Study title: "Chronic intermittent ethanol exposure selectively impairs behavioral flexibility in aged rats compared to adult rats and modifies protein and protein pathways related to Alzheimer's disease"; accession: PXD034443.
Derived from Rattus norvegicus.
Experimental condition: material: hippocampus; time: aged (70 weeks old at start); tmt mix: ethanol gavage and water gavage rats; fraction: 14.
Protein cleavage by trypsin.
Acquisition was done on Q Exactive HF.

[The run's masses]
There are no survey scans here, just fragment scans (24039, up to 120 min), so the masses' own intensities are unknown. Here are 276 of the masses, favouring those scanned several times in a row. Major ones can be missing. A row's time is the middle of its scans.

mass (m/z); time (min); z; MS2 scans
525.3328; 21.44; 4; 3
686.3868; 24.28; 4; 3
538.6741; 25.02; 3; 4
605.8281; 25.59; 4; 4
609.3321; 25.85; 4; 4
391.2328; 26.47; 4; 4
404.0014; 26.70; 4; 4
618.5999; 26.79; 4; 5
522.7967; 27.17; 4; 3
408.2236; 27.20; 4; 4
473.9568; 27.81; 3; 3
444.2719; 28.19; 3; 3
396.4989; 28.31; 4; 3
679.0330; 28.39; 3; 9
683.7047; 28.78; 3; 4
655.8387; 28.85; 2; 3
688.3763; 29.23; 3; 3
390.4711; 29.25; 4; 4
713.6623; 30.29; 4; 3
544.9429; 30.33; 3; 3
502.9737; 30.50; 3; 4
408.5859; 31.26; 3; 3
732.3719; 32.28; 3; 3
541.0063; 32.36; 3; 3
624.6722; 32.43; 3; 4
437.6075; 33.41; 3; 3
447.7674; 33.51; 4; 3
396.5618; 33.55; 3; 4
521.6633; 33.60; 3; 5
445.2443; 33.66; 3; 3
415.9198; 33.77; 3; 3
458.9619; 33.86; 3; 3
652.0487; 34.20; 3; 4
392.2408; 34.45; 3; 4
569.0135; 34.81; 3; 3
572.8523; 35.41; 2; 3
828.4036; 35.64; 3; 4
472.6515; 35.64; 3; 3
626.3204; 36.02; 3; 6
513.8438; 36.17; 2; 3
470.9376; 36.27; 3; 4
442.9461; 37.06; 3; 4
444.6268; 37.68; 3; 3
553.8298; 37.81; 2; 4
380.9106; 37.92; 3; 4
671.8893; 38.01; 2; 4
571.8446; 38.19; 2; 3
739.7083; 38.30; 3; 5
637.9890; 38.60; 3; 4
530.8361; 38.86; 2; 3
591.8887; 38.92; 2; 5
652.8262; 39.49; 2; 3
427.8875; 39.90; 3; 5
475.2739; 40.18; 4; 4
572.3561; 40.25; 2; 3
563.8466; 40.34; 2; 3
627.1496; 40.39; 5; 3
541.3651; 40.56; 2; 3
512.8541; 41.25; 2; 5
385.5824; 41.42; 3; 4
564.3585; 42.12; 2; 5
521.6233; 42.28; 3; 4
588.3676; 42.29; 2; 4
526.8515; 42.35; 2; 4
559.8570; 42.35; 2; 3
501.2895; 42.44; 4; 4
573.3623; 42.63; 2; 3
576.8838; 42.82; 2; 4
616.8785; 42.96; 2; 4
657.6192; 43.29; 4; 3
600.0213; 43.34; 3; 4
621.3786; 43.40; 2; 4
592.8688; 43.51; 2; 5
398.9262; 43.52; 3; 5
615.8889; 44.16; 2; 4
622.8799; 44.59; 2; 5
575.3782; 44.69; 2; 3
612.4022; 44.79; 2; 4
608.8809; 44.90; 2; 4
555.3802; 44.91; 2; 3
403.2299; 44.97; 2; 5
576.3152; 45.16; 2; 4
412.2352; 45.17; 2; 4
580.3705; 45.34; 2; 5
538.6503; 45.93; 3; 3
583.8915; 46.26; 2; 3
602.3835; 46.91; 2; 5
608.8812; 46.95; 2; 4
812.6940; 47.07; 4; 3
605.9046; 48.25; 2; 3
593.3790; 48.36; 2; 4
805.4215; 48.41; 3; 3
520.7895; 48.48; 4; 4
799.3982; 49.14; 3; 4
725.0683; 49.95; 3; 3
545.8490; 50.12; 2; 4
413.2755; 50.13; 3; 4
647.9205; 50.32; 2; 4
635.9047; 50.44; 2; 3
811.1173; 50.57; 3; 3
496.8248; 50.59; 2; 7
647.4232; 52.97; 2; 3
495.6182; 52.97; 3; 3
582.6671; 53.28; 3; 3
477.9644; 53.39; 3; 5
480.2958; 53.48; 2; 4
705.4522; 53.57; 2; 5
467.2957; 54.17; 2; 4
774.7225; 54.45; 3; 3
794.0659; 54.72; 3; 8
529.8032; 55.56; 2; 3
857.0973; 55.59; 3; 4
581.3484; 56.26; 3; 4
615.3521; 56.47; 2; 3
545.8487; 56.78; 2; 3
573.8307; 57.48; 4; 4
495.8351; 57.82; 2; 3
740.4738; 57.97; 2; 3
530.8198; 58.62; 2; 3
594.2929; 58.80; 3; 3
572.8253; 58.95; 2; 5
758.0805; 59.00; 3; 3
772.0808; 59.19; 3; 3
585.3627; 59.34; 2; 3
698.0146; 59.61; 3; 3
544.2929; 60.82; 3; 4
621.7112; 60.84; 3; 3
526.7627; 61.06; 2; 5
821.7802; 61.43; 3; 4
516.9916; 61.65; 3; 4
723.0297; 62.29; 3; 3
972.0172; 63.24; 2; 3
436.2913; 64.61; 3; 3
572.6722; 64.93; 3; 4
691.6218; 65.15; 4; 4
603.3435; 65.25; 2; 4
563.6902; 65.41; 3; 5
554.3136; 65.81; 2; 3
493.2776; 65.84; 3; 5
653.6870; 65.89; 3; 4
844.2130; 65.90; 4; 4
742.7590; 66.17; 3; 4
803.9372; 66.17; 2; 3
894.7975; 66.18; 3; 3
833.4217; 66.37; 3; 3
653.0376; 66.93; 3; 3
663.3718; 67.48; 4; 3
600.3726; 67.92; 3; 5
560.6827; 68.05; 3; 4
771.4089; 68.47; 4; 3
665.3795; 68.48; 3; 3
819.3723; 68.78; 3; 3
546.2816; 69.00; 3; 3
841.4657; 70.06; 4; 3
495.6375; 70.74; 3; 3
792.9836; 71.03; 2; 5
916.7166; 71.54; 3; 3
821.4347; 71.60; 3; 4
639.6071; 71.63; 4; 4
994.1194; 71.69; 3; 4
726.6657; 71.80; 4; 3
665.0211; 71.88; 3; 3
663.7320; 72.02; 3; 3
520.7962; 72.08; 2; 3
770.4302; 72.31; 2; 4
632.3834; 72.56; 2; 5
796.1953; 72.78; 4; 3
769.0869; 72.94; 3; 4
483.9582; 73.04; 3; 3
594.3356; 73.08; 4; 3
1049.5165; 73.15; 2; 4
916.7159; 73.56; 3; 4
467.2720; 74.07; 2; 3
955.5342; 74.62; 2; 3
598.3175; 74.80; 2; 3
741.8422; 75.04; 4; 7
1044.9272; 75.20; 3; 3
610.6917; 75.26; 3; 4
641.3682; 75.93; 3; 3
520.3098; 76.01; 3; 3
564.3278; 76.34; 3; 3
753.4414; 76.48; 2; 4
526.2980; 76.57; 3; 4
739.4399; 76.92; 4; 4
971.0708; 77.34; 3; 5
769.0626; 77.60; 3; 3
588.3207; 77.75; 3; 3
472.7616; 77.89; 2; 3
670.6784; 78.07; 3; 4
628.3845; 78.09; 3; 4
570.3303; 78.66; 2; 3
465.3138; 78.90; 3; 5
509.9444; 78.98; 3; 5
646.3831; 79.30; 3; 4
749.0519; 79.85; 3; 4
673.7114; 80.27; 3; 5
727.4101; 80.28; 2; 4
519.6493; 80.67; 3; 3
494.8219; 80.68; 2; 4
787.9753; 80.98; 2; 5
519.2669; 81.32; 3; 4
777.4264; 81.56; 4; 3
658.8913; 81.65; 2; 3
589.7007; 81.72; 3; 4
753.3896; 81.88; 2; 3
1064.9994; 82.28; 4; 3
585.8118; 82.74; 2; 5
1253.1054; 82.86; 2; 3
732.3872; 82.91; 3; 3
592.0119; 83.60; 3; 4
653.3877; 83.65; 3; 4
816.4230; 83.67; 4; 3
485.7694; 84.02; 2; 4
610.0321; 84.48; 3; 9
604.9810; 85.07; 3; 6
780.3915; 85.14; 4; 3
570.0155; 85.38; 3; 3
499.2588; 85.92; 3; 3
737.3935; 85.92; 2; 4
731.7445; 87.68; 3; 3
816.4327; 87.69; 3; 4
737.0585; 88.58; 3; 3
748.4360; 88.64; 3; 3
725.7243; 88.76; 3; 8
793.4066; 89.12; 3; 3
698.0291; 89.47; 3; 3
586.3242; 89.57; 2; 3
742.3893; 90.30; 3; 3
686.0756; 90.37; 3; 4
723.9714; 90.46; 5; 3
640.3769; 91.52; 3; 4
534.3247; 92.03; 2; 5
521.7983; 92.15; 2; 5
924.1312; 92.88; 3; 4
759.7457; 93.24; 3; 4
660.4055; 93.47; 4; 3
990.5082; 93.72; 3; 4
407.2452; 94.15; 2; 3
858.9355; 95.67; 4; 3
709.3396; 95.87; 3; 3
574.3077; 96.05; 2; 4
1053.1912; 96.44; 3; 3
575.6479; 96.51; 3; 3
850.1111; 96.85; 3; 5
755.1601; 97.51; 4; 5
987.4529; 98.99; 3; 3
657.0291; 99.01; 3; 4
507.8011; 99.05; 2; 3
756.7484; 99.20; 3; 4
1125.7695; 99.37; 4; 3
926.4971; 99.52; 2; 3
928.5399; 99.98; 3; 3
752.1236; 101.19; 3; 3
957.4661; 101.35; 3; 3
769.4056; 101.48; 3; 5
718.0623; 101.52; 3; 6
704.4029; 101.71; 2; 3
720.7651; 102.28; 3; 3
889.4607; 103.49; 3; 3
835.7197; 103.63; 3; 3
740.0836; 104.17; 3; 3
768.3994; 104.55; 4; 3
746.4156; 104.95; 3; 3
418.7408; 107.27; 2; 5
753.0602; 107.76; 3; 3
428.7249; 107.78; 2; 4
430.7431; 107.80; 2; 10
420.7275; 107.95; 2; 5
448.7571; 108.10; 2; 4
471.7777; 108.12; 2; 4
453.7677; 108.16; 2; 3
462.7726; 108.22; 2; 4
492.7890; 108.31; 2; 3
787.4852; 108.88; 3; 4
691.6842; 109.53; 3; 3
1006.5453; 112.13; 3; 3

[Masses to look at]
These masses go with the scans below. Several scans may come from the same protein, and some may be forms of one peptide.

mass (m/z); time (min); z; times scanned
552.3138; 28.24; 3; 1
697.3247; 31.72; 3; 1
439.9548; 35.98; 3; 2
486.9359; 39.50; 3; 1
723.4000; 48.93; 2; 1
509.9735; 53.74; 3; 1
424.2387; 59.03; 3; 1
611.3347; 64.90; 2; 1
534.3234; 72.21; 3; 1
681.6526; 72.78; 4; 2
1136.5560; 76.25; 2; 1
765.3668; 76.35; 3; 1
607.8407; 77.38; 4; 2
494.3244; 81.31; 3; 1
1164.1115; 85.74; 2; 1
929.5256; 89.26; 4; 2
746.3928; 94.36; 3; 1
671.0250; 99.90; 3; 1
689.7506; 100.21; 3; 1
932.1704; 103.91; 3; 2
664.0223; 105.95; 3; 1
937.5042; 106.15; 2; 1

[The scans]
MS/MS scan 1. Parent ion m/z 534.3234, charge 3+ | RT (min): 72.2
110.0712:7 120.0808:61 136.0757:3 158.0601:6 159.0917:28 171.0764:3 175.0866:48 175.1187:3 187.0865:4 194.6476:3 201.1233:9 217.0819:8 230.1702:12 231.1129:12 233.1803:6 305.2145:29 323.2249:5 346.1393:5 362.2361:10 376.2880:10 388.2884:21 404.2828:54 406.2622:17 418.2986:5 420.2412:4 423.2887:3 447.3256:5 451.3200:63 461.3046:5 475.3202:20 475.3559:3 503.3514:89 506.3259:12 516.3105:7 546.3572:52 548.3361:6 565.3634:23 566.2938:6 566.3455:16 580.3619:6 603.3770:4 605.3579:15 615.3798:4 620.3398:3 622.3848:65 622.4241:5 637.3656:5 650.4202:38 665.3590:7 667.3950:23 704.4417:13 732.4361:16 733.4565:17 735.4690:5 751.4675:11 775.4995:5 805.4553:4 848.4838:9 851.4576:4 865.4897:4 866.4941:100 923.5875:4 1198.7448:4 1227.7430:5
Annotation: 451.32 = y(1) +K(tmtpro), 565.36 = y(2) +N, 622.38 = y(3) +G, 735.47 = y(4) +L, 404.28 = b(1) +(tmtpro)-V, 503.35 = b(2) +V, 650.42 = b(3) +F, 751.47 = b(4) +T, 866.49 = b(5) +D, 548.34 = y(2)-NH3, 605.36 = y(3)-NH3, 733.46 = b(4)-H2O, 848.48 = b(5)-H2O, 376.29 = a(1), 475.36 = a(2), 622.42 = a(3), 217.08 = int TD, 120.08 = F immonium, 305.21 = intact tag
Best hit: (tmtpro)-VVFTDLGNK(tmtpro) (confidence 99%)
From: Dedicator of cytokinesis 2 (Dock2, A0A8I5ZRT6)

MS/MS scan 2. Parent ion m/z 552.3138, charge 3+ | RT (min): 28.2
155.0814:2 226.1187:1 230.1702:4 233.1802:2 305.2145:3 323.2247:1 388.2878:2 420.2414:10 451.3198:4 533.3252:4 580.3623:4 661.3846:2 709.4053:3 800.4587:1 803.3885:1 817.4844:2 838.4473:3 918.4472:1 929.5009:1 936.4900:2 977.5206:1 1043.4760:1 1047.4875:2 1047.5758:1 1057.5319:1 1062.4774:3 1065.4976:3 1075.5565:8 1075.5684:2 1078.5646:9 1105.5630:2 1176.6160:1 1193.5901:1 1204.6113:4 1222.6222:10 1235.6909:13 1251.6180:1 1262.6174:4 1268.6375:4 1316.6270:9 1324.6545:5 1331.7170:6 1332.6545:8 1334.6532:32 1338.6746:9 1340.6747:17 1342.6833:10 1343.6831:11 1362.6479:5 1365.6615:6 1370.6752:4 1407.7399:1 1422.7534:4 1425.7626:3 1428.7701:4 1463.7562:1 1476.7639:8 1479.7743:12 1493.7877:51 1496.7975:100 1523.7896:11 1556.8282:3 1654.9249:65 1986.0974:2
Annotation: 451.32 = y(1) +K(tmtpro), 580.36 = y(2) +E, 709.41 = y(3) +E, 838.45 = y(4) +E, 1235.69 = y(7) +IQR, 420.24 = b(1) +(tmtpro)-D, 533.33 = b(2) +I, 661.38 = b(3) +Q, 817.48 = b(4) +R, 1075.57 = b(6) +EE, 1204.61 = b(7) +E, 977.52 = y(5)-NH3, 800.46 = b(4)-NH3, 929.50 = b(5)-NH3, 1047.58 = a(6), 1176.62 = a(7), 1654.92 = precursor, 305.21 = intact tag
Best hit: (tmtpro)-DIQREEEK(tmtpro) (confidence 90%)
From: Charged multivesicular body protein 3 (Chmp3, Q8CGS4)

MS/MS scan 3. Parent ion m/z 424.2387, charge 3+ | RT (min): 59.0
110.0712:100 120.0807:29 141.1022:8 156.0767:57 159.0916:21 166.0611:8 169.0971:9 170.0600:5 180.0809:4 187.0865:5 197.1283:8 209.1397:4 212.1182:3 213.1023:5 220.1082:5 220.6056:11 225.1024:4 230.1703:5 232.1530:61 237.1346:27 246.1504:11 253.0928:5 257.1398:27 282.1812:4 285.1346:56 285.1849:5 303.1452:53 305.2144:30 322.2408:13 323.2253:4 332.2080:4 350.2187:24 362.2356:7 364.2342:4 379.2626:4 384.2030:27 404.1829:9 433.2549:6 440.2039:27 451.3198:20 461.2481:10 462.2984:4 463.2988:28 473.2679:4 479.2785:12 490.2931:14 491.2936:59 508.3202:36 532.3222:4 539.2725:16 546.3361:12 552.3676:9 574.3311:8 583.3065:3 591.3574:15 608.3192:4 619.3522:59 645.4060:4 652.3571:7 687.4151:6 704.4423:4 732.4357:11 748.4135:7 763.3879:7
Annotation: 156.08 = y(1) +H, 303.15 = y(2) +F, 440.20 = y(3) +H, 220.61 = y(3) 2+, 539.27 = y(4) +V, 652.36 = y(5) +I, 491.29 = b(1) +(tmtpro)-W, 619.35 = b(2) +Q, 732.44 = b(3) +I, 285.13 = y(2)-H2O, 763.39 = y(6)-NH3, 463.30 = a(1), 591.36 = a(2), 704.44 = a(3), 209.14 = int VH-CO, 237.13 = int VH, 350.22 = int IVH, 384.20 = int VHF, 110.07 = H immonium, 120.08 = F immonium, 159.09 = W immonium, 305.21 = intact tag
Best hit: (tmtpro)-WQIVHFH (confidence 99%)
From: Calcium/calmodulin-dependent protein kinase type II subunit alpha (Camk2a, P11275)

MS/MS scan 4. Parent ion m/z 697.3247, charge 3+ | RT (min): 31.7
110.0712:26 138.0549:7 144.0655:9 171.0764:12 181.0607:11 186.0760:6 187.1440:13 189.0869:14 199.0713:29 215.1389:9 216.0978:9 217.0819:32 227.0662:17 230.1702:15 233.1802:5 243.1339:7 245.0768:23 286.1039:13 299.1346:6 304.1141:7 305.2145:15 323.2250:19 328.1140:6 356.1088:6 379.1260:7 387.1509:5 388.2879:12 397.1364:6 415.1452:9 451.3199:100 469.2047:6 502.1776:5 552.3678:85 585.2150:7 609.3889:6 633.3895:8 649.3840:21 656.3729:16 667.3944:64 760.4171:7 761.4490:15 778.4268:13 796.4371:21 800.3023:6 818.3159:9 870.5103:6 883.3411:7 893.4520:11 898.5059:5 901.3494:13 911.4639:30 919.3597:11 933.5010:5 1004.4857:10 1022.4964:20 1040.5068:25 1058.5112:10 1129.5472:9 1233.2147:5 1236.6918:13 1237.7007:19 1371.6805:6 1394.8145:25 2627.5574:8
Annotation: 451.32 = y(1) +K(tmtpro), 552.37 = y(2) +T, 667.39 = y(3) +D, 796.44 = y(4) +E, 911.46 = y(5) +D, 1040.51 = y(6) +E, 217.08 = b(2) +ES, 304.11 = b(3) +S, 649.38 = y(3)-H2O, 778.43 = y(4)-H2O, 893.45 = y(5)-H2O, 1022.50 = y(6)-H2O, 199.07 = b(2)-H2O, 286.10 = b(3)-H2O, 415.15 = b(4)-H2O, 502.18 = b(5)-H2O, 818.32 = b(8)-H2O, 919.36 = b(9)-H2O, 189.09 = a(2), 187.14 = int TI-CO, 215.14 = int TI, 216.10 = int TN, 227.07 = int ED-H2O, 243.13 = int IE, 245.08 = int ED, 305.21 = intact tag
Best hit: ESSESTNTTIEDEDTK(tmtpro) (confidence 99%)
From: Calcium/calmodulin-dependent protein kinase type II subunit alpha (Camk2a, P11275)

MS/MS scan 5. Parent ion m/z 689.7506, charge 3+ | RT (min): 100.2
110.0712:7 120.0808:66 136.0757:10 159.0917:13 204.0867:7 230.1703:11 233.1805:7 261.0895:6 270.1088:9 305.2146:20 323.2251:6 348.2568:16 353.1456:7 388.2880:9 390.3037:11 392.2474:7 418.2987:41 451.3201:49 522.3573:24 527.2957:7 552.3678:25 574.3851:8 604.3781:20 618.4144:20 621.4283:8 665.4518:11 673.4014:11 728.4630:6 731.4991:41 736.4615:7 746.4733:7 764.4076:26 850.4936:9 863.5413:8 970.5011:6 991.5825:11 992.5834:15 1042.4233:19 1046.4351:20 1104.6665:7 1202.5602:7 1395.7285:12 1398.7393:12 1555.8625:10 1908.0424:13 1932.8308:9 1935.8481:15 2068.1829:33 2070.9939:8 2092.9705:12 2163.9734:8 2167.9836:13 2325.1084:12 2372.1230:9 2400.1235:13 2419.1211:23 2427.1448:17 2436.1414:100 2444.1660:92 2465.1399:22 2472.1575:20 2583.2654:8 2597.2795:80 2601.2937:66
Annotation: 451.32 = y(1) +K(tmtpro), 522.36 = y(2) +A, 621.43 = y(3) +V, 850.49 = y(5) +NN(deam), 618.41 = b(3) +(tmtpro)-TVL, 731.50 = b(4) +I, 991.58 = b(6) +ME, 1104.67 = b(7) +L, 305.21 = intact tag
Best hit: (tmtpro)-TVLIMELINN(deam)VAK(tmtpro) (confidence 85%); (tmtpro)-TVLIMELIN(deam)NVAK(tmtpro) (confidence 5%)
The site of the modification is ambiguous.
From: ATP synthase F(1) complex catalytic subunit beta, mitochondrial (Atp5f1b, P10719)

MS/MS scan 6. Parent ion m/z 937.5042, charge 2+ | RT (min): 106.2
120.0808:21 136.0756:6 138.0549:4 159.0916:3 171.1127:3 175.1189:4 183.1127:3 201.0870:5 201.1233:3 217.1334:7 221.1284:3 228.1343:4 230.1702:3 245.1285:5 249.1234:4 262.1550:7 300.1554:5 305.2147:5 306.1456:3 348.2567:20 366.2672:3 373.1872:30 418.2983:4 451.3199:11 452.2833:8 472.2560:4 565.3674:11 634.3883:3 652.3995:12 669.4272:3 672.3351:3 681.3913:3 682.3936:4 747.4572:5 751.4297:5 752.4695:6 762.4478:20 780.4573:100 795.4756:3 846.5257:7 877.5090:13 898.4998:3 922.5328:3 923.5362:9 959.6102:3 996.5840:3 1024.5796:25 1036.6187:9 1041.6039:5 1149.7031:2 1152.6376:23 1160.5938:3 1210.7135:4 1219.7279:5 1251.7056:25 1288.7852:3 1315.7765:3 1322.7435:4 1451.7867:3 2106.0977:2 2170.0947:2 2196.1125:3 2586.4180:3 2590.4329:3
Annotation: 452.28 = b(1) +(tmtpro)-F, 565.37 = b(2) +L, 652.40 = b(3) +S, 780.46 = b(4) +Q, 877.51 = b(5) +P, 1024.58 = b(6) +F, 1152.64 = b(7) +Q, 1251.71 = b(8) +V, 1322.74 = b(9) +A, 1451.79 = b(10) +E, 306.15 = y(3)-H2O, 634.39 = b(3)-H2O, 762.45 = b(4)-H2O, 996.58 = a(6), 171.11 = int VA, 183.11 = int LS-H2O, 201.09 = int AE, 201.12 = int LS, 217.13 = int PF-CO, 221.13 = int FT-CO, 228.13 = int QV, 245.13 = int PF, 249.12 = int FT, 300.16 = int VAE, 373.19 = int QPF, 472.26 = int PFQV, 672.34 = int PFQVAE, 120.08 = F immonium, 305.21 = intact tag
Best hit: (tmtpro)-FLSQPFQVAEVFTG (confidence 99%)
From: ATP synthase F(1) complex catalytic subunit beta, mitochondrial (Atp5f1b, P10719)

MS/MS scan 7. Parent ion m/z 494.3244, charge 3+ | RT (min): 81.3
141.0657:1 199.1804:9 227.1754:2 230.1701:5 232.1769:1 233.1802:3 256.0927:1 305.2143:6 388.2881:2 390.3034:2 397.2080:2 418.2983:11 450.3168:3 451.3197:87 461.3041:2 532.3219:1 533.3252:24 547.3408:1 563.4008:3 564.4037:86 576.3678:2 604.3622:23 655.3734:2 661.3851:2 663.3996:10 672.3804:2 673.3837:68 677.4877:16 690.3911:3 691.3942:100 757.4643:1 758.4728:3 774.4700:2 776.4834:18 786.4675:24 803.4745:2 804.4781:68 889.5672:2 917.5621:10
Annotation: 451.32 = y(1) +K(tmtpro), 564.40 = y(2) +I, 677.49 = y(3) +I, 418.30 = b(1) +(tmtpro)-L, 533.33 = b(2) +D, 604.36 = b(3) +A, 691.39 = b(4) +S, 804.48 = b(5) +L, 917.56 = b(6) +I, 673.38 = b(4)-H2O, 786.47 = b(5)-H2O, 390.30 = a(1), 576.37 = a(3), 663.40 = a(4), 776.48 = a(5), 889.57 = a(6), 199.18 = int LI-CO, 227.18 = int LI, 305.21 = intact tag
Best hit: (tmtpro)-LDASLIIK(tmtpro) (confidence 99%)
From: Hyaluronan and proteoglycan link protein 2 (Hapln2, Q9ESM2)

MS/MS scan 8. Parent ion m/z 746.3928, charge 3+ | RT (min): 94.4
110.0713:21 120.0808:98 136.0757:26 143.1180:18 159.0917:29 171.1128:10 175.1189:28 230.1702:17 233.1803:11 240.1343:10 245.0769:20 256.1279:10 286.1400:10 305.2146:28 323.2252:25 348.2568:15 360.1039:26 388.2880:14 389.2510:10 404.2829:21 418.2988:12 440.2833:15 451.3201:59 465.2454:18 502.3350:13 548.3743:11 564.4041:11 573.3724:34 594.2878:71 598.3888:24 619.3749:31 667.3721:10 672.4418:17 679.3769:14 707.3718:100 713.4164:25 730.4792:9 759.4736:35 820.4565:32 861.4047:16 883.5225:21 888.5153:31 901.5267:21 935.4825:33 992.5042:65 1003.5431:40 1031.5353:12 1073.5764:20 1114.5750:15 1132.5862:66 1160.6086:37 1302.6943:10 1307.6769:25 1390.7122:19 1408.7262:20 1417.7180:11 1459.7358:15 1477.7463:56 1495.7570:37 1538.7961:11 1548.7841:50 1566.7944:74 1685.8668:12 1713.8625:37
Annotation: 175.12 = y(1) +R, 389.25 = y(3) +TL, 502.34 = y(4) +L, 573.37 = y(5) +A, 672.44 = y(6) +V, 759.47 = y(7) +S, 888.52 = y(8) +E, 1003.54 = y(9) +D, 1132.59 = y(10) +E, 1302.69 = y(12) +GI, 1417.72 = y(13) +N(deam), 465.25 = b(1) +(tmtpro)-C(cam), 594.29 = b(2) +E, 707.37 = b(3) +L, 820.46 = b(4) +I, 935.48 = b(5) +N(deam), 992.50 = b(6) +G, 1114.58 = y(10)-H2O, 679.38 = a(3), 286.14 = int IN(deam)G, 305.21 = intact tag
Best hit: (tmtpro)-C(cam)ELIN(deam)GIEDESVALTLR (confidence 99%)
From: Hyaluronan and proteoglycan link protein 2 (Hapln2, Q9ESM2)

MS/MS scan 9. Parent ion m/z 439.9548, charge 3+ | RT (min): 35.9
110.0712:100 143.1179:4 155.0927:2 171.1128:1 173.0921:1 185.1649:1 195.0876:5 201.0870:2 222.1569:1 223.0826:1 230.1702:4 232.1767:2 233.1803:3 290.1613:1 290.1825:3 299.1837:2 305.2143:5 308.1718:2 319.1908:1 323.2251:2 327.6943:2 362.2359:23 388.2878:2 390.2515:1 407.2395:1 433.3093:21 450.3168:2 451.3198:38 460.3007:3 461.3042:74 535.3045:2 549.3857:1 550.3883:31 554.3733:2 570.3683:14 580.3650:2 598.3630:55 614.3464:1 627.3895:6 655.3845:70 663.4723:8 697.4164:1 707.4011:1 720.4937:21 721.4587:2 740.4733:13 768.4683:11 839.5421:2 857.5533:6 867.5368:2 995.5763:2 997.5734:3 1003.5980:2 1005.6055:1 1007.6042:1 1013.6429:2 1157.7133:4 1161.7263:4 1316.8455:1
Annotation: 451.32 = y(1) +K(tmtpro), 550.39 = y(2) +V, 663.47 = y(3) +L, 720.49 = y(4) +G, 857.55 = y(5) +H, 362.24 = b(1) +(tmtpro)-G, 461.30 = b(2) +V, 598.36 = b(3) +H, 655.38 = b(4) +G, 768.47 = b(5) +L, 867.54 = b(6) +V, 319.19 = b(4)-H2O 2+, 433.31 = a(2), 570.37 = a(3), 627.39 = a(4), 740.47 = a(5), 839.54 = a(6), 143.12 = int GL-CO, 171.11 = int GL, 195.09 = int HG, 308.17 = int HGL, 407.24 = int VHGL, 110.07 = H immonium, 305.21 = intact tag
Best hit: (tmtpro)-GVHGLVK(tmtpro) (confidence 99%)
From: Carboxypeptidase D (Cpd, Q9JHW1)

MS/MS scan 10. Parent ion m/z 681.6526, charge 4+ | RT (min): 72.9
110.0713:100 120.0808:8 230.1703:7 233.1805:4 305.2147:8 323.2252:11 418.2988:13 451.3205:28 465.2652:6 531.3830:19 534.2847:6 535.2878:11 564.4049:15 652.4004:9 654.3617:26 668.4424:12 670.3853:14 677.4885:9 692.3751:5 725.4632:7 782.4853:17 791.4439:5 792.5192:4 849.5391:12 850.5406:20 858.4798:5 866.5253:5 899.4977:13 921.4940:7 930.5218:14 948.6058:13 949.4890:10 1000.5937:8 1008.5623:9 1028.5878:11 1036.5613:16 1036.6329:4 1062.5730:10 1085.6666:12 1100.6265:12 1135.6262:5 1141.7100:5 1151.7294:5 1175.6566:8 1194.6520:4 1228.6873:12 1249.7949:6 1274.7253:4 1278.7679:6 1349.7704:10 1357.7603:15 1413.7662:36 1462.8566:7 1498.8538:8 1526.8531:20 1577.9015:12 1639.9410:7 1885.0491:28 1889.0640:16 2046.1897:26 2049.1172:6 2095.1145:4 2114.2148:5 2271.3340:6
Annotation: 451.32 = y(1) +K(tmtpro), 564.40 = y(2) +I, 677.49 = y(3) +I, 792.52 = y(4) +D, 849.54 = y(5) +G, 948.61 = y(6) +V, 1085.67 = y(7) +H, 418.30 = b(1) +(tmtpro)-I, 531.38 = b(2) +L, 668.44 = b(3) +H, 725.46 = b(4) +G, 782.49 = b(5) +G, 465.27 = b(6) 2+ +M(ox), 1028.59 = b(7) +V, 1000.59 = a(7), 110.07 = H immonium, 305.21 = intact tag
Best hit: (tmtpro)-ILHGGM(ox)VAQQGLLHVGDIIK(tmtpro) (confidence 99%)
From: MAGUK p55 subfamily member 2 (Mpp2, D3ZAA9)

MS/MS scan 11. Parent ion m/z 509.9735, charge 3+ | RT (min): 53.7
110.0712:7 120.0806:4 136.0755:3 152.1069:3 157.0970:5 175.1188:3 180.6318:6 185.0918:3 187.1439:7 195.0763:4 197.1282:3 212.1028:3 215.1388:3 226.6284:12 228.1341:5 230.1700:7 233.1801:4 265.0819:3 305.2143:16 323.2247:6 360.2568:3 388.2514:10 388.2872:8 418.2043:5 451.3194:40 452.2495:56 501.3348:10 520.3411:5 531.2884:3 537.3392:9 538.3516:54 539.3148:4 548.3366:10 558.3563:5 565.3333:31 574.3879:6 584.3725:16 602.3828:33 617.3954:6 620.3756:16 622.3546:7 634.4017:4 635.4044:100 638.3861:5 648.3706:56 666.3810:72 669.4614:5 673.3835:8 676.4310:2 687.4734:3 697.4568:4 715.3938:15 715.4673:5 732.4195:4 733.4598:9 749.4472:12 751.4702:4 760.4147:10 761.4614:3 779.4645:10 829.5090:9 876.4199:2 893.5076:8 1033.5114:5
Annotation: 451.32 = y(1) +K(tmtpro), 538.35 = y(2) +S, 635.40 = y(3) +P, 749.45 = y(4) +N, 452.25 = b(1) +(tmtpro)-M(ox), 565.33 = b(2) +L, 666.38 = b(3) +T, 779.46 = b(4) +I, 893.51 = b(5) +N, 520.34 = y(2)-H2O, 617.40 = y(3)-H2O, 732.42 = y(4)-NH3, 501.33 = b(2)-CH4SO, 602.38 = b(3)-CH4SO, 648.37 = b(3)-H2O, 715.47 = b(4)-CH4SO, 761.46 = b(4)-H2O, 829.51 = b(5)-CH4SO, 537.34 = a(2), 638.39 = a(3), 751.47 = a(4), 157.10 = int PS-CO, 185.09 = int PS, 187.14 = int LT-CO, 197.13 = int LT-H2O, 212.10 = int NP, 215.14 = int LT, 228.13 = int IN, 305.21 = intact tag
Best hit: (tmtpro)-M(ox)LTINPSK(tmtpro) (confidence 99%)
From: Calcium/calmodulin-dependent protein kinase type II subunit alpha (Camk2a, P11275)

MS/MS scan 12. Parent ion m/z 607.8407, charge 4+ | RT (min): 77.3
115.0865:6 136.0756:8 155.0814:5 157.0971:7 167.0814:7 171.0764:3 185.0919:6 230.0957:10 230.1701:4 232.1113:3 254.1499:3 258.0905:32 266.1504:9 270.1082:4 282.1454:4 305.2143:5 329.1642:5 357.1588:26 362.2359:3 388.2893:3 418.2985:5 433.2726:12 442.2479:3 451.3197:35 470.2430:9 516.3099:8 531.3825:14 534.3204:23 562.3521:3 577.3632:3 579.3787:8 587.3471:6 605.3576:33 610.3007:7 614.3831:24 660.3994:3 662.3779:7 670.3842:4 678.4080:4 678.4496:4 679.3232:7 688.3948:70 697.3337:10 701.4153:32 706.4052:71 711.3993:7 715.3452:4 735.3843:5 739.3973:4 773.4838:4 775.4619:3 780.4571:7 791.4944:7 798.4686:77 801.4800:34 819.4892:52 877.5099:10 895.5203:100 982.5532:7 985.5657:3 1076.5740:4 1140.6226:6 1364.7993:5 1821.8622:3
Annotation: 451.32 = y(1) +K(tmtpro), 614.38 = y(2) +Y, 701.42 = y(3) +S, 798.47 = y(4) +P, 895.52 = y(5) +P, 982.55 = y(6) +S, 1140.62 = y(8) +GT, 362.24 = b(1) +(tmtpro)-G, 433.27 = b(2) +A, 534.32 = b(3) +T, 605.36 = b(4) +A, 706.41 = b(5) +T, 819.49 = b(6) +L, 1076.57 = b(8) +PC(cam), 780.46 = y(4)-H2O, 877.51 = y(5)-H2O, 516.31 = b(3)-H2O, 587.35 = b(4)-H2O, 688.39 = b(5)-H2O, 801.48 = b(6)-H2O, 577.36 = a(4), 678.41 = a(5), 791.49 = a(6), 157.10 = int SP-CO, 167.08 = int SP-H2O, 185.09 = int SP, 230.10 = int PC(cam)-CO, 258.09 = int PC(cam), 282.15 = int SPP, 357.16 = int PC(cam)V, 470.24 = int LPC(cam)V, 136.08 = Y immonium, 305.21 = intact tag
Best hit: (tmtpro)-GATATLPC(cam)VLGTSPPSYK(tmtpro) (confidence 99%)
From: Hyaluronan and proteoglycan link protein 2 (Hapln2, Q9ESM2)

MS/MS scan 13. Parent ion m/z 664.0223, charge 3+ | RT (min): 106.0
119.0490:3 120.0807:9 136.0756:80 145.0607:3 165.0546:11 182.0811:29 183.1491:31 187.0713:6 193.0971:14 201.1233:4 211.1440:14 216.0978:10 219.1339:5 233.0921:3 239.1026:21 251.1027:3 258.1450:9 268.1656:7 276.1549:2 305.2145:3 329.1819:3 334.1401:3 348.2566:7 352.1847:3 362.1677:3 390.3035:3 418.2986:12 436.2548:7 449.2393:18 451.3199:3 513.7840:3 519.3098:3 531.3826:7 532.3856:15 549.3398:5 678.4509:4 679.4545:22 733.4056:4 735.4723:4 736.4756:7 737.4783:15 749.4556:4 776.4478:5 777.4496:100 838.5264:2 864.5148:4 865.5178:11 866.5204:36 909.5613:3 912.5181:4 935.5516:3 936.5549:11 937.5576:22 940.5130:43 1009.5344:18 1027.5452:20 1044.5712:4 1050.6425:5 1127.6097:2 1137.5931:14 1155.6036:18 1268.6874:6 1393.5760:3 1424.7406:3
Annotation: 182.08 = y(1) +Y, 239.10 = y(2) +G, 352.18 = y(3) +I, 449.24 = y(4) +P, 436.25 = b(1) +(tmtpro)-M, 549.34 = b(2) +L, 777.45 = b(4) +DL, 940.51 = b(5) +Y, 1027.55 = b(6) +S, 1155.60 = b(7) +Q, 1268.69 = b(8) +I, 1009.53 = b(6)-H2O, 1137.59 = b(7)-H2O, 1424.74 = b(10)-H2O, 749.46 = a(4), 912.52 = a(5), 1127.61 = a(7), 183.15 = int PI-CO, 201.12 = int IS, 211.14 = int PI, 216.10 = int SQ, 233.09 = int YS-H2O, 251.10 = int YS, 268.17 = int PIG, 329.18 = int SQI, 136.08 = Y immonium, 305.21 = intact tag
Best hit: (tmtpro)-MLDLYSQISSVPIGY (confidence 99%)
From: 4-aminobutyrate aminotransferase, mitochondrial (Abat, P50554)

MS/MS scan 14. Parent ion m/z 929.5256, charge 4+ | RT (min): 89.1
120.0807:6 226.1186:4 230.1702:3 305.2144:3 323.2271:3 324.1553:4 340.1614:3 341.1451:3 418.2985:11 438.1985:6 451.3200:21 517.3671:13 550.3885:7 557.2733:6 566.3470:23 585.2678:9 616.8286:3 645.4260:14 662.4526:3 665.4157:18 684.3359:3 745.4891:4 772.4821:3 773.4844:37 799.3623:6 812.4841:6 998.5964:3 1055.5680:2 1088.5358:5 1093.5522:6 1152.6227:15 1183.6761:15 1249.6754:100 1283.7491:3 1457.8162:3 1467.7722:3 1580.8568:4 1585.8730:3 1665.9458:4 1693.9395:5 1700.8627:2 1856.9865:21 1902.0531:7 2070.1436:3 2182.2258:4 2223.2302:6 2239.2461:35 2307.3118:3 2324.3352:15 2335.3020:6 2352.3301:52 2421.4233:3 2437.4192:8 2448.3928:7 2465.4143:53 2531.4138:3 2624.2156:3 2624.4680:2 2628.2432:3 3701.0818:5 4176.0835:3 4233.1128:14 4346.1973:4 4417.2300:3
Annotation: 451.32 = y(1) +K(tmtpro), 566.35 = y(2) +D, 665.42 = y(3) +V, 812.48 = y(4) +F, 1055.57 = y(6) +EN, 1152.62 = y(7) +P, 1249.68 = y(8) +P, 418.30 = b(1) +(tmtpro)-L, 517.37 = b(2) +V, 645.43 = b(3) +Q, 773.48 = b(4) +Q, 998.60 = b(6) +PQ, 1183.68 = b(8) +NA, 1902.05 = b(14), 2070.14 = b(16) +PA, 616.83 = y(8)-NH3 2+, 2223.23 = b(18)-NH3, 2335.30 = b(19)-H2O, 2448.39 = b(20)-H2O, 745.49 = a(4), 226.12 = int QP, 324.16 = int PPE, 340.16 = int PQN, 341.15 = int PEN, 438.20 = int PPEN, 585.27 = int PPENF, 684.34 = int PPENFV, 120.08 = F immonium, 305.21 = intact tag
Best hit: (tmtpro)-LVQQPQNASTFINRPALGILPPENFVDK(tmtpro) (confidence 99%)
From: 4-aminobutyrate aminotransferase, mitochondrial (Abat, P50554)

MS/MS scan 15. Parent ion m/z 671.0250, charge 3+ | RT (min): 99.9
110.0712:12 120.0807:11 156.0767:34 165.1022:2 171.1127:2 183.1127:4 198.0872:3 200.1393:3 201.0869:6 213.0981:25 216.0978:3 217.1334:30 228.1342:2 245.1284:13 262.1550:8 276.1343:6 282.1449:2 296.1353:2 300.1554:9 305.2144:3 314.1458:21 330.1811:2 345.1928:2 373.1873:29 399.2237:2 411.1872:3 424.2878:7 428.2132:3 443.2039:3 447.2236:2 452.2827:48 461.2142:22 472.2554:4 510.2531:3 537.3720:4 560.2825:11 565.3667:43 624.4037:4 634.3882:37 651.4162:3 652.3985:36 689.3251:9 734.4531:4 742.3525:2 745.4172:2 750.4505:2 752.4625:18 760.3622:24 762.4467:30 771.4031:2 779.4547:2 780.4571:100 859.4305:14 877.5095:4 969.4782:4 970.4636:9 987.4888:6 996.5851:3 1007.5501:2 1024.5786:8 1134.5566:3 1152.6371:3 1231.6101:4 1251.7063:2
Compared with scan 6, this peptide measures about 137.06 Da heavier. The peaks in common include that scan's b(1), b(2), b(3), b(4), b(5), b(6), b(7) and b(8).
Annotation: 156.08 = y(1) +H, 213.10 = y(2) +G, 314.15 = y(3) +T, 461.21 = y(4) +F, 560.28 = y(5) +V, 689.33 = y(6) +E, 760.36 = y(7) +A, 859.43 = y(8) +V, 987.49 = y(9) +Q, 1134.56 = y(10) +F, 1231.61 = y(11) +P, 452.28 = b(1) +(tmtpro)-F, 565.37 = b(2) +L, 652.40 = b(3) +S, 780.46 = b(4) +Q, 877.51 = b(5) +P, 1024.58 = b(6) +F, 1152.64 = b(7) +Q, 1251.71 = b(8) +V, 296.14 = y(3)-H2O, 443.20 = y(4)-H2O, 742.35 = y(7)-H2O, 969.48 = y(9)-H2O, 970.46 = y(9)-NH3, 634.39 = b(3)-H2O, 762.45 = b(4)-H2O, 1007.55 = b(6)-NH3, 424.29 = a(1), 537.37 = a(2), 624.40 = a(3), 752.46 = a(4), 996.59 = a(6), 171.11 = int VA, 198.09 = int SQ-H2O, 200.14 = int QV-CO, 201.09 = int AE, 216.10 = int SQ, 217.13 = int PF-CO, 228.13 = int QV, 245.13 = int PF, 276.13 = int FQ, 282.14 = int VAE-H2O, 300.16 = int VAE, 373.19 = int QPF, 399.22 = int VAEV, 428.21 = int QVAE, 447.22 = int AEVF, 472.26 = int PFQV, 110.07 = H immonium, 120.08 = F immonium, 305.21 = intact tag
Best hit: (tmtpro)-FLSQPFQVAEVFTGH (confidence 99%)
From: ATP synthase F(1) complex catalytic subunit beta, mitochondrial (Atp5f1b, P10719)

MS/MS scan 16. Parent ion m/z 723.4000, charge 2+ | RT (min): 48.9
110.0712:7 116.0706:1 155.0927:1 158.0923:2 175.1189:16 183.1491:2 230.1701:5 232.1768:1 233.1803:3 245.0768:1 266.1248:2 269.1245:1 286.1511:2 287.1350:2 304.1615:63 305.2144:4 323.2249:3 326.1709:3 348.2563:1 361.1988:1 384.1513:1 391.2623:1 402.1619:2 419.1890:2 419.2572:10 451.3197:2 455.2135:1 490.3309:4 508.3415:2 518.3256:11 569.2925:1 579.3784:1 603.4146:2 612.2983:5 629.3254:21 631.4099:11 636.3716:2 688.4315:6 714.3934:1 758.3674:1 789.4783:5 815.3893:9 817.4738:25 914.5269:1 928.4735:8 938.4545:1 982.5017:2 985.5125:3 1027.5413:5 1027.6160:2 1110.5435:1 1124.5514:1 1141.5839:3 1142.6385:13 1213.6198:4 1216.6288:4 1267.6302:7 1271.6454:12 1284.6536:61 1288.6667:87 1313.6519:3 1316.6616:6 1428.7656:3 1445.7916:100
Annotation: 175.12 = y(1) +R, 304.16 = y(2) +E, 419.19 = y(3) +D, 629.33 = y(5) +PI, 758.37 = y(6) +E, 815.39 = y(7) +G, 928.47 = y(8) +I, 1027.54 = y(9) +V, 419.26 = b(1) +(tmtpro)-N, 518.33 = b(2) +V, 631.41 = b(3) +I, 688.43 = b(4) +G, 817.47 = b(5) +E, 914.53 = b(6) +P, 1027.62 = b(7) +I, 1142.64 = b(8) +D, 158.09 = y(1)-NH3, 286.15 = y(2)-H2O, 287.14 = y(2)-NH3, 402.16 = y(3)-NH3, 612.30 = y(5)-NH3, 391.26 = a(1), 490.33 = a(2), 603.41 = a(3), 789.48 = a(5), 714.39 = precursor-H2O 2+, 1445.79 = precursor, 326.17 = int PID, 455.21 = int EPID, 305.21 = intact tag
Best hit: (tmtpro)-NVIGEPIDER (confidence 99%)
From: ATP synthase F(1) complex catalytic subunit beta, mitochondrial (Atp5f1b, P10719)

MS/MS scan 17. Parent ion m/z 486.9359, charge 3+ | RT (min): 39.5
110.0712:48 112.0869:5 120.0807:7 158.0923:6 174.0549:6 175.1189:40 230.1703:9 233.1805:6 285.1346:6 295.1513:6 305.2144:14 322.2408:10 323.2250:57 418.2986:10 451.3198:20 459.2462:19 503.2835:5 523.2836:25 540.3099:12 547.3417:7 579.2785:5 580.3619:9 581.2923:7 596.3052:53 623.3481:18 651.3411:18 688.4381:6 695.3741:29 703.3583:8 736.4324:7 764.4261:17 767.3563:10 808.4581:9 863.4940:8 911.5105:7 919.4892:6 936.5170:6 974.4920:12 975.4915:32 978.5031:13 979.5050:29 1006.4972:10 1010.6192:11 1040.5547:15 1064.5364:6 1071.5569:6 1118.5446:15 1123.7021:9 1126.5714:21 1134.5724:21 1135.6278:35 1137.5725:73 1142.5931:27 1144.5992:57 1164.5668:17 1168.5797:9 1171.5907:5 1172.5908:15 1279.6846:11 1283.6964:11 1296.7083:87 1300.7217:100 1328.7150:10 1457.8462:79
Annotation: 175.12 = y(1) +R, 459.25 = y(3) +FH, 596.31 = y(4) +H, 695.37 = y(5) +V, 808.46 = y(6) +I, 936.52 = y(7) +Q, 523.28 = b(1) +(tmtpro)-W(diox), 651.34 = b(2) +Q, 764.43 = b(3) +I, 863.49 = b(4) +V, 158.09 = y(1)-NH3, 295.15 = y(2)-NH3, 579.28 = y(4)-NH3, 919.49 = y(7)-NH3, 623.35 = a(2), 736.43 = a(3), 110.07 = H immonium, 112.09 = R-NH3 immonium, 120.08 = F immonium, 305.21 = intact tag
Best hit: (tmtpro)-W(diox)QIVHFHR (confidence 90%)
From: Calcium/calmodulin-dependent protein kinase type II subunit alpha (Camk2a, P11275)

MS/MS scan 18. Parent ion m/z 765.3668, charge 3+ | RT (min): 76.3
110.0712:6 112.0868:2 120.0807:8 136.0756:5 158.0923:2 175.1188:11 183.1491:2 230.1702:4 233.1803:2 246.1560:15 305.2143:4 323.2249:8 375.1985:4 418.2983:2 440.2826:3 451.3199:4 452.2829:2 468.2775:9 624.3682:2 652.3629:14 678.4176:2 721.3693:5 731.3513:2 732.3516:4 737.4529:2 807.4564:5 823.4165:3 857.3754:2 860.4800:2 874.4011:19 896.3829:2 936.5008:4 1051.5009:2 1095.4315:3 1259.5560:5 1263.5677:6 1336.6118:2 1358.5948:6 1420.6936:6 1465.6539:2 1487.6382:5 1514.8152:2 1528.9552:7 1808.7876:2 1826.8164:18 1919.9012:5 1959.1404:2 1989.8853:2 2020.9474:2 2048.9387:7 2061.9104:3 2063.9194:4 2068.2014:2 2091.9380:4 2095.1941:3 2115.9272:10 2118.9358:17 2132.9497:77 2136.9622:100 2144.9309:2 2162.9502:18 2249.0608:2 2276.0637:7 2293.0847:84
Annotation: 175.12 = y(1) +R, 246.16 = y(2) +A, 375.20 = y(3) +E, 874.40 = y(7), 1336.61 = y(11), 1487.64 = y(12) +E(na), 1826.82 = y(15) +PLE, 468.28 = b(1) +(tmtpro)-Y, 678.42 = b(3) +PL, 807.46 = b(4) +E, 1420.69 = b(9), 1919.90 = b(13), 2048.94 = b(14) +E, 158.09 = y(1)-NH3, 857.38 = y(7)-NH3, 440.28 = a(1), 2020.95 = a(14), 112.09 = R-NH3 immonium, 120.08 = F immonium, 136.08 = Y immonium, 305.21 = intact tag
Best hit: (tmtpro)-YPLEEFVTDNQQEEAR, carrying a sodium ion in place of a proton (+21.982 Da) at an undetermined site (confidence 90%)
From: 4-aminobutyrate aminotransferase, mitochondrial (Abat, P50554)

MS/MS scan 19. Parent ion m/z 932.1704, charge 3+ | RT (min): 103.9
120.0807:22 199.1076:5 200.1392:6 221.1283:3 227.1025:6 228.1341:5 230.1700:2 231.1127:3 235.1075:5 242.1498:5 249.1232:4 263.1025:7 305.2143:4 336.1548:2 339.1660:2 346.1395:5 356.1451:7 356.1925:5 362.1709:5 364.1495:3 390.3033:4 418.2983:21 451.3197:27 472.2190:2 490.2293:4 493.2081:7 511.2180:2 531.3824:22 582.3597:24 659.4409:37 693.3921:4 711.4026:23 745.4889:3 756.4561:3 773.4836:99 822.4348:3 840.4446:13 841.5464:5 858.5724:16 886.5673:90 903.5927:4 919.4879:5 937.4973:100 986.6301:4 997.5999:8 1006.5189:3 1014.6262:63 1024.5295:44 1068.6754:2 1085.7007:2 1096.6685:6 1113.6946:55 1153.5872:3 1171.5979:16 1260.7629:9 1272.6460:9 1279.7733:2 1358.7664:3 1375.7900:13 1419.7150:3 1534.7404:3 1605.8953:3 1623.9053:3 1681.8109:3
Annotation: 451.32 = y(1) +K(tmtpro), 582.36 = y(2) +M, 711.40 = y(3) +E, 840.44 = y(4) +E, 937.50 = y(5) +P, 1024.53 = y(6) +S, 1171.60 = y(7) +F, 1272.65 = y(8) +T, 1419.72 = y(9) +F, 1534.74 = y(10) +D, 1681.81 = y(11) +F, 418.30 = b(1) +(tmtpro)-I, 531.38 = b(2) +L, 659.44 = b(3) +Q, 773.48 = b(4) +N, 886.57 = b(5) +I, 1014.63 = b(6) +Q, 1113.69 = b(7) +V, 1260.76 = b(8) +F, 1375.79 = b(9) +D, 1623.91 = b(11) +FT, 693.39 = y(3)-H2O, 822.43 = y(4)-H2O, 919.49 = y(5)-H2O, 1006.52 = y(6)-H2O, 1153.59 = y(7)-H2O, 756.46 = b(4)-NH3, 997.60 = b(6)-NH3, 1096.67 = b(7)-NH3, 1358.77 = b(9)-NH3, 1605.90 = b(11)-H2O, 390.30 = a(1), 745.49 = a(4), 858.57 = a(5), 986.63 = a(6), 1085.70 = a(7), 199.11 = int PE-CO, 200.14 = int NI-CO, 221.13 = int FT-CO, 227.10 = int PE, 228.13 = int NI, 231.11 = int FT-H2O, 235.11 = int FS, 242.15 = int LQ, 249.12 = int FT, 263.10 = int FD, 336.15 = int TFS, 346.14 = int DFT-H2O, 356.15 = int PEE, 356.19 = int LQN, 362.17 = int VFD, 364.15 = int DFT, 490.23 = int QVFD, 511.22 = int FDFT, 120.08 = F immonium, 305.21 = intact tag
Best hit: (tmtpro)-ILQNIQVFDFTFSPEEMK(tmtpro) (confidence 99%)
From: Aldo-keto reductase family 1 member A1 (Akr1a1, P51635)

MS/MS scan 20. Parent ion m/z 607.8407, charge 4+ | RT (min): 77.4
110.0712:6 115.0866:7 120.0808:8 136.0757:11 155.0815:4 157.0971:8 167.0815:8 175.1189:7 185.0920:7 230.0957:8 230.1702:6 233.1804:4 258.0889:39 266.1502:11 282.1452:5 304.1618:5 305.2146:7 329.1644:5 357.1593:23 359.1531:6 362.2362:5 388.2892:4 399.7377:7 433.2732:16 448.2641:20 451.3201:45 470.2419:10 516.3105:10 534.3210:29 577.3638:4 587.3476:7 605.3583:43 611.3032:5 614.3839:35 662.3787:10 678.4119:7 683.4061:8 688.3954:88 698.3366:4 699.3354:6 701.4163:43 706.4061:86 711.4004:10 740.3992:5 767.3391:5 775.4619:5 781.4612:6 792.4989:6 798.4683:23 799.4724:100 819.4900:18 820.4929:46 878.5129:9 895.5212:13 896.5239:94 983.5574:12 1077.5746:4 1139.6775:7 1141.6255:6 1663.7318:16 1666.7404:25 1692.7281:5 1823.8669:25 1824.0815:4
The same precursor as scan 12 and at about the same time. Recurring here: scan 12's b(4), b(5), b(6), y(1), y(2), y(3), y(4) and y(5).
Annotation: 451.32 = y(1) +K(tmtpro), 614.38 = y(2) +Y, 701.42 = y(3) +S, 798.47 = y(4) +P, 399.74 = y(4) 2+, 895.52 = y(5) +P, 448.26 = y(5) 2+, 362.24 = b(1) +(tmtpro)-G, 433.27 = b(2) +A, 534.32 = b(3) +T, 605.36 = b(4) +A, 706.41 = b(5) +T, 819.49 = b(6) +L, 683.41 = y(3)-H2O, 516.31 = b(3)-H2O, 587.35 = b(4)-H2O, 688.40 = b(5)-H2O, 577.36 = a(4), 678.41 = a(5), 157.10 = int SP-CO, 167.08 = int SP-H2O, 185.09 = int SP, 230.10 = int PC(cam)-CO, 258.09 = int PC(cam), 282.15 = int SPP, 357.16 = int PC(cam)V, 470.24 = int LPC(cam)V, 136.08 = Y immonium, 305.21 = intact tag
Best hit: (tmtpro)-GATATLPC(cam)VLGTSPPSYK(tmtpro) (confidence 99%)
From: Hyaluronan and proteoglycan link protein 2 (Hapln2, Q9ESM2)

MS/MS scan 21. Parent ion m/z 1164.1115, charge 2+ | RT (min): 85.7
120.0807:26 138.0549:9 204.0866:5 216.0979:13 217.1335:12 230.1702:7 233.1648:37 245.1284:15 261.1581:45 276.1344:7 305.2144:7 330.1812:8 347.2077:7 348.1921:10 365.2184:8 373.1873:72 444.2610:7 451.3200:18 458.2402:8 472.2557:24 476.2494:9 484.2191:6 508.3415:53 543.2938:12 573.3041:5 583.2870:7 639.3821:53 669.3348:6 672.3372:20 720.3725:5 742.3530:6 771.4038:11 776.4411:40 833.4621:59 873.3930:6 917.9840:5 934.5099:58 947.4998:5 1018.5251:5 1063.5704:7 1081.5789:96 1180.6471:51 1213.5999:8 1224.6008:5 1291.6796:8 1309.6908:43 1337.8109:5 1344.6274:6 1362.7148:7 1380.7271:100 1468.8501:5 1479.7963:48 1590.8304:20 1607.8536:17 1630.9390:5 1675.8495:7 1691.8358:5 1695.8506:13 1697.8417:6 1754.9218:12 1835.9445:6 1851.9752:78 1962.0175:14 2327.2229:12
Annotation: 451.32 = y(1) +K(tmtpro), 508.34 = y(2) +G, 639.38 = y(3) +M, 776.44 = y(4) +H, 833.46 = y(5) +G, 934.51 = y(6) +T, 1081.58 = y(7) +F, 1180.65 = y(8) +V, 1309.69 = y(9) +E, 1380.73 = y(10) +A, 1479.80 = y(11) +V, 1607.85 = y(12) +Q, 1754.92 = y(13) +F, 1851.98 = y(14) +P, 261.16 = b(2) +FL, 348.19 = b(3) +S, 476.25 = b(4) +Q, 573.30 = b(5) +P, 720.37 = b(6) +F, 947.50 = b(8) +QV, 1063.57 = y(7)-H2O, 1291.68 = y(9)-H2O, 1362.71 = y(10)-H2O, 1590.83 = y(12)-NH3, 917.98 = y(14)-NH3 2+, 1962.02 = y(15)-H2O, 330.18 = b(3)-H2O, 458.24 = b(4)-H2O, 233.16 = a(2), 2327.22 = precursor, 216.10 = int SQ, 217.13 = int PF-CO, 245.13 = int PF, 276.13 = int FQ, 373.19 = int QPF, 472.26 = int PFQV, 543.29 = int PFQVA, 672.34 = int PFQVAE, 120.08 = F immonium, 305.21 = intact tag
Best hit: FLSQPFQVAEVFTGHMGK(tmtpro) (confidence 99%)
From: ATP synthase F(1) complex catalytic subunit beta, mitochondrial (Atp5f1b, P10719)

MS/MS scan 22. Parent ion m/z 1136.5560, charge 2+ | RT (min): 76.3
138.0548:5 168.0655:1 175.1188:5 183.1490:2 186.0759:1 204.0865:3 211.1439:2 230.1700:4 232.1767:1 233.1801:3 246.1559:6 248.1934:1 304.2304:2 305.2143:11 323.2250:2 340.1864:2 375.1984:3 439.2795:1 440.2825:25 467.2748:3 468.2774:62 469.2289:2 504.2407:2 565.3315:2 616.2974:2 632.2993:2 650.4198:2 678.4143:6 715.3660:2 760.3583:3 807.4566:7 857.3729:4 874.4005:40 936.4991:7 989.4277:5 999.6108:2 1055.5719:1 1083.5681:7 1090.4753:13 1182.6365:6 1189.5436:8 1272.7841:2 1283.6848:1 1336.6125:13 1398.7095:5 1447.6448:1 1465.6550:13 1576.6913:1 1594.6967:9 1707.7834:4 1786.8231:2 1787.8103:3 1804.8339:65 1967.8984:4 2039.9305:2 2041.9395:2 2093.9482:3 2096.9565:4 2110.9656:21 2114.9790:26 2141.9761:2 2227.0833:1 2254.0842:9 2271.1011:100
Compared with scan 18, the neutral mass is about 21.98 Da lighter. The peaks in common include scan 18's b(1), b(3), b(4), y(1), y(2), y(3), y(7) and y(11). Moved by the same mass: scan 18's b(9) to 1398.71, y(12) to 1465.66, y(15) to 1804.83.
Annotation: 175.12 = y(1) +R, 246.16 = y(2) +A, 375.20 = y(3) +E, 504.24 = y(4) +E, 632.30 = y(5) +Q, 760.36 = y(6) +Q, 874.40 = y(7) +N, 989.43 = y(8) +D, 1090.48 = y(9) +T, 1189.54 = y(10) +V, 1336.61 = y(11) +F, 1465.66 = y(12) +E, 1594.70 = y(13) +E, 1707.78 = y(14) +L, 1804.83 = y(15) +P, 468.28 = b(1) +(tmtpro)-Y, 565.33 = b(2) +P, 678.41 = b(3) +L, 807.46 = b(4) +E, 936.50 = b(5) +E, 1083.57 = b(6) +F, 1182.64 = b(7) +V, 1283.68 = b(8) +T, 1398.71 = b(9) +D, 857.37 = y(7)-NH3, 1447.64 = y(12)-H2O, 1576.69 = y(13)-H2O, 1786.82 = y(15)-H2O, 1787.81 = y(15)-NH3, 440.28 = a(1), 650.42 = a(3), 1055.57 = a(6), 183.15 = int PL-CO, 211.14 = int PL, 340.19 = int PLE, 469.23 = int PLEE, 616.30 = int PLEEF, 715.37 = int PLEEFV, 305.21 = intact tag
Best hit: (tmtpro)-YPLEEFVTDNQQEEAR (confidence 99%)
From: 4-aminobutyrate aminotransferase, mitochondrial (Abat, P50554)

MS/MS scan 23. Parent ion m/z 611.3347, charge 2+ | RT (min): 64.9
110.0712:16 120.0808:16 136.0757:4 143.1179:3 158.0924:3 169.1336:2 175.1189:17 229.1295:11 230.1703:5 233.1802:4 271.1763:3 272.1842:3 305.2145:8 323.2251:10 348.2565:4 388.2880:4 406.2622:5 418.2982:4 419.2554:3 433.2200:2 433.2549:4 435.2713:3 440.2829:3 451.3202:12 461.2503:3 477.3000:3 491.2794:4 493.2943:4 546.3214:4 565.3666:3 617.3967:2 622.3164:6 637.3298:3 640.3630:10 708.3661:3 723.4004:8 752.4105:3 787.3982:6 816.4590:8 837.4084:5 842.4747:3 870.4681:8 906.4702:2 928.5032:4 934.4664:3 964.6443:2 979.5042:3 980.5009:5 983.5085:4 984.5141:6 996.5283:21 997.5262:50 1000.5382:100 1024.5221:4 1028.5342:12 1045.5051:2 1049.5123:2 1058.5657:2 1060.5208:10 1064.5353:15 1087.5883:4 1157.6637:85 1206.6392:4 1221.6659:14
Annotation: 175.12 = y(1) +R, 435.27 = y(3) +FL, 406.26 = b(1) +(tmtpro)-T, 493.29 = b(2) +S, 640.36 = b(3) +F, 787.40 = b(4) +M(ox), 934.47 = b(5) +F, 158.09 = y(1)-NH3, 271.18 = y(2)-NH3, 752.41 = y(6)-CH4SO, 723.40 = b(4)-CH4SO, 870.47 = b(5)-CH4SO, 906.47 = a(5), 1221.67 = precursor, 120.08 = F immonium, 305.21 = intact tag
Best hit: (tmtpro)-TSFM(ox)FLR (confidence 85%); something else (confidence 15%)
From: [Pyruvate dehydrogenase (acetyl-transferring)] kinase isozyme 1, mitochondrial (Pdk1, Q63065)

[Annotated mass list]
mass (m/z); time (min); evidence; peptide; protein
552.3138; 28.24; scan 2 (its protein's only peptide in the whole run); (tmtpro)-DIQREEEK(tmtpro); Chmp3 (rests on one peptide)
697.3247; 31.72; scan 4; ESSESTNTTIEDEDTK(tmtpro); Camk2a
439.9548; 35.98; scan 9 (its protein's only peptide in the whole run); (tmtpro)-GVHGLVK(tmtpro); Cpd (rests on one peptide)
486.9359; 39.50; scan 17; (tmtpro)-W(diox)QIVHFHR; Camk2a
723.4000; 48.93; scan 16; (tmtpro)-NVIGEPIDER; Atp5f1b
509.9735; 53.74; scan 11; (tmtpro)-M(ox)LTINPSK(tmtpro); Camk2a
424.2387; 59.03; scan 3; (tmtpro)-WQIVHFH; Camk2a
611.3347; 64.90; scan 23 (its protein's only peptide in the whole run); (tmtpro)-TSFM(ox)FLR; Pdk1 (rests on one peptide)
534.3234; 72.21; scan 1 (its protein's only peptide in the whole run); (tmtpro)-VVFTDLGNK(tmtpro); Dock2 (rests on one peptide)
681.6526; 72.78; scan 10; (tmtpro)-ILHGGM(ox)VAQQGLLHVGDIIK(tmtpro); Mpp2
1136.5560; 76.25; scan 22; (tmtpro)-YPLEEFVTDNQQEEAR; Abat
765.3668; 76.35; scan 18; (tmtpro)-YPLEEFVTDNQQEEAR with a sodium ion in place of a proton (+21.982 Da) (unlocalised); Abat
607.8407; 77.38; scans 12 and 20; (tmtpro)-GATATLPC(cam)VLGTSPPSYK(tmtpro); Hapln2
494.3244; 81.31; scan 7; (tmtpro)-LDASLIIK(tmtpro); Hapln2
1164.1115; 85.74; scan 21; FLSQPFQVAEVFTGHMGK(tmtpro); Atp5f1b
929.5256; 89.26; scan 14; (tmtpro)-LVQQPQNASTFINRPALGILPPENFVDK(tmtpro); Abat
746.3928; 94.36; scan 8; (tmtpro)-C(cam)ELIN(deam)GIEDESVALTLR; Hapln2
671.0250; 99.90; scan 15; (tmtpro)-FLSQPFQVAEVFTGH; Atp5f1b
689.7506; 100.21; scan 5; (tmtpro)-TVLIMELINN(deam)VAK(tmtpro) (site uncertain); Atp5f1b
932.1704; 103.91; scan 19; (tmtpro)-ILQNIQVFDFTFSPEEMK(tmtpro); Akr1a1
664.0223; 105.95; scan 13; (tmtpro)-MLDLYSQISSVPIGY; Abat
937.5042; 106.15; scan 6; (tmtpro)-FLSQPFQVAEVFTG; Atp5f1b

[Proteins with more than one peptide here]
- Scans 3, 4, 11 and 17: 4 peptides of Calcium/calmodulin-dependent protein kinase type II subunit alpha (Camk2a, P11275). These scans cover residues 251-258, 329-344 and 462-469 of its 478 residues.
- Scans 5, 6, 15, 16 and 21: 5 peptides of ATP synthase F(1) complex catalytic subunit beta, mitochondrial (Atp5f1b, P10719). These scans cover residues 146-155, 213-225 and 463-480 of its 529 residues.
- Scans 7, 8, 12 and 20: 3 peptides of Hyaluronan and proteoglycan link protein 2 (Hapln2, Q9ESM2). These scans cover residues 51-68, 110-117 and 129-145 of its 341 residues.
- Scans 13, 14, 18 and 22: 3 peptides of 4-aminobutyrate aminotransferase, mitochondrial (Abat, P50554). These scans cover residues 93-107, 115-142 and 253-268 of its 500 residues.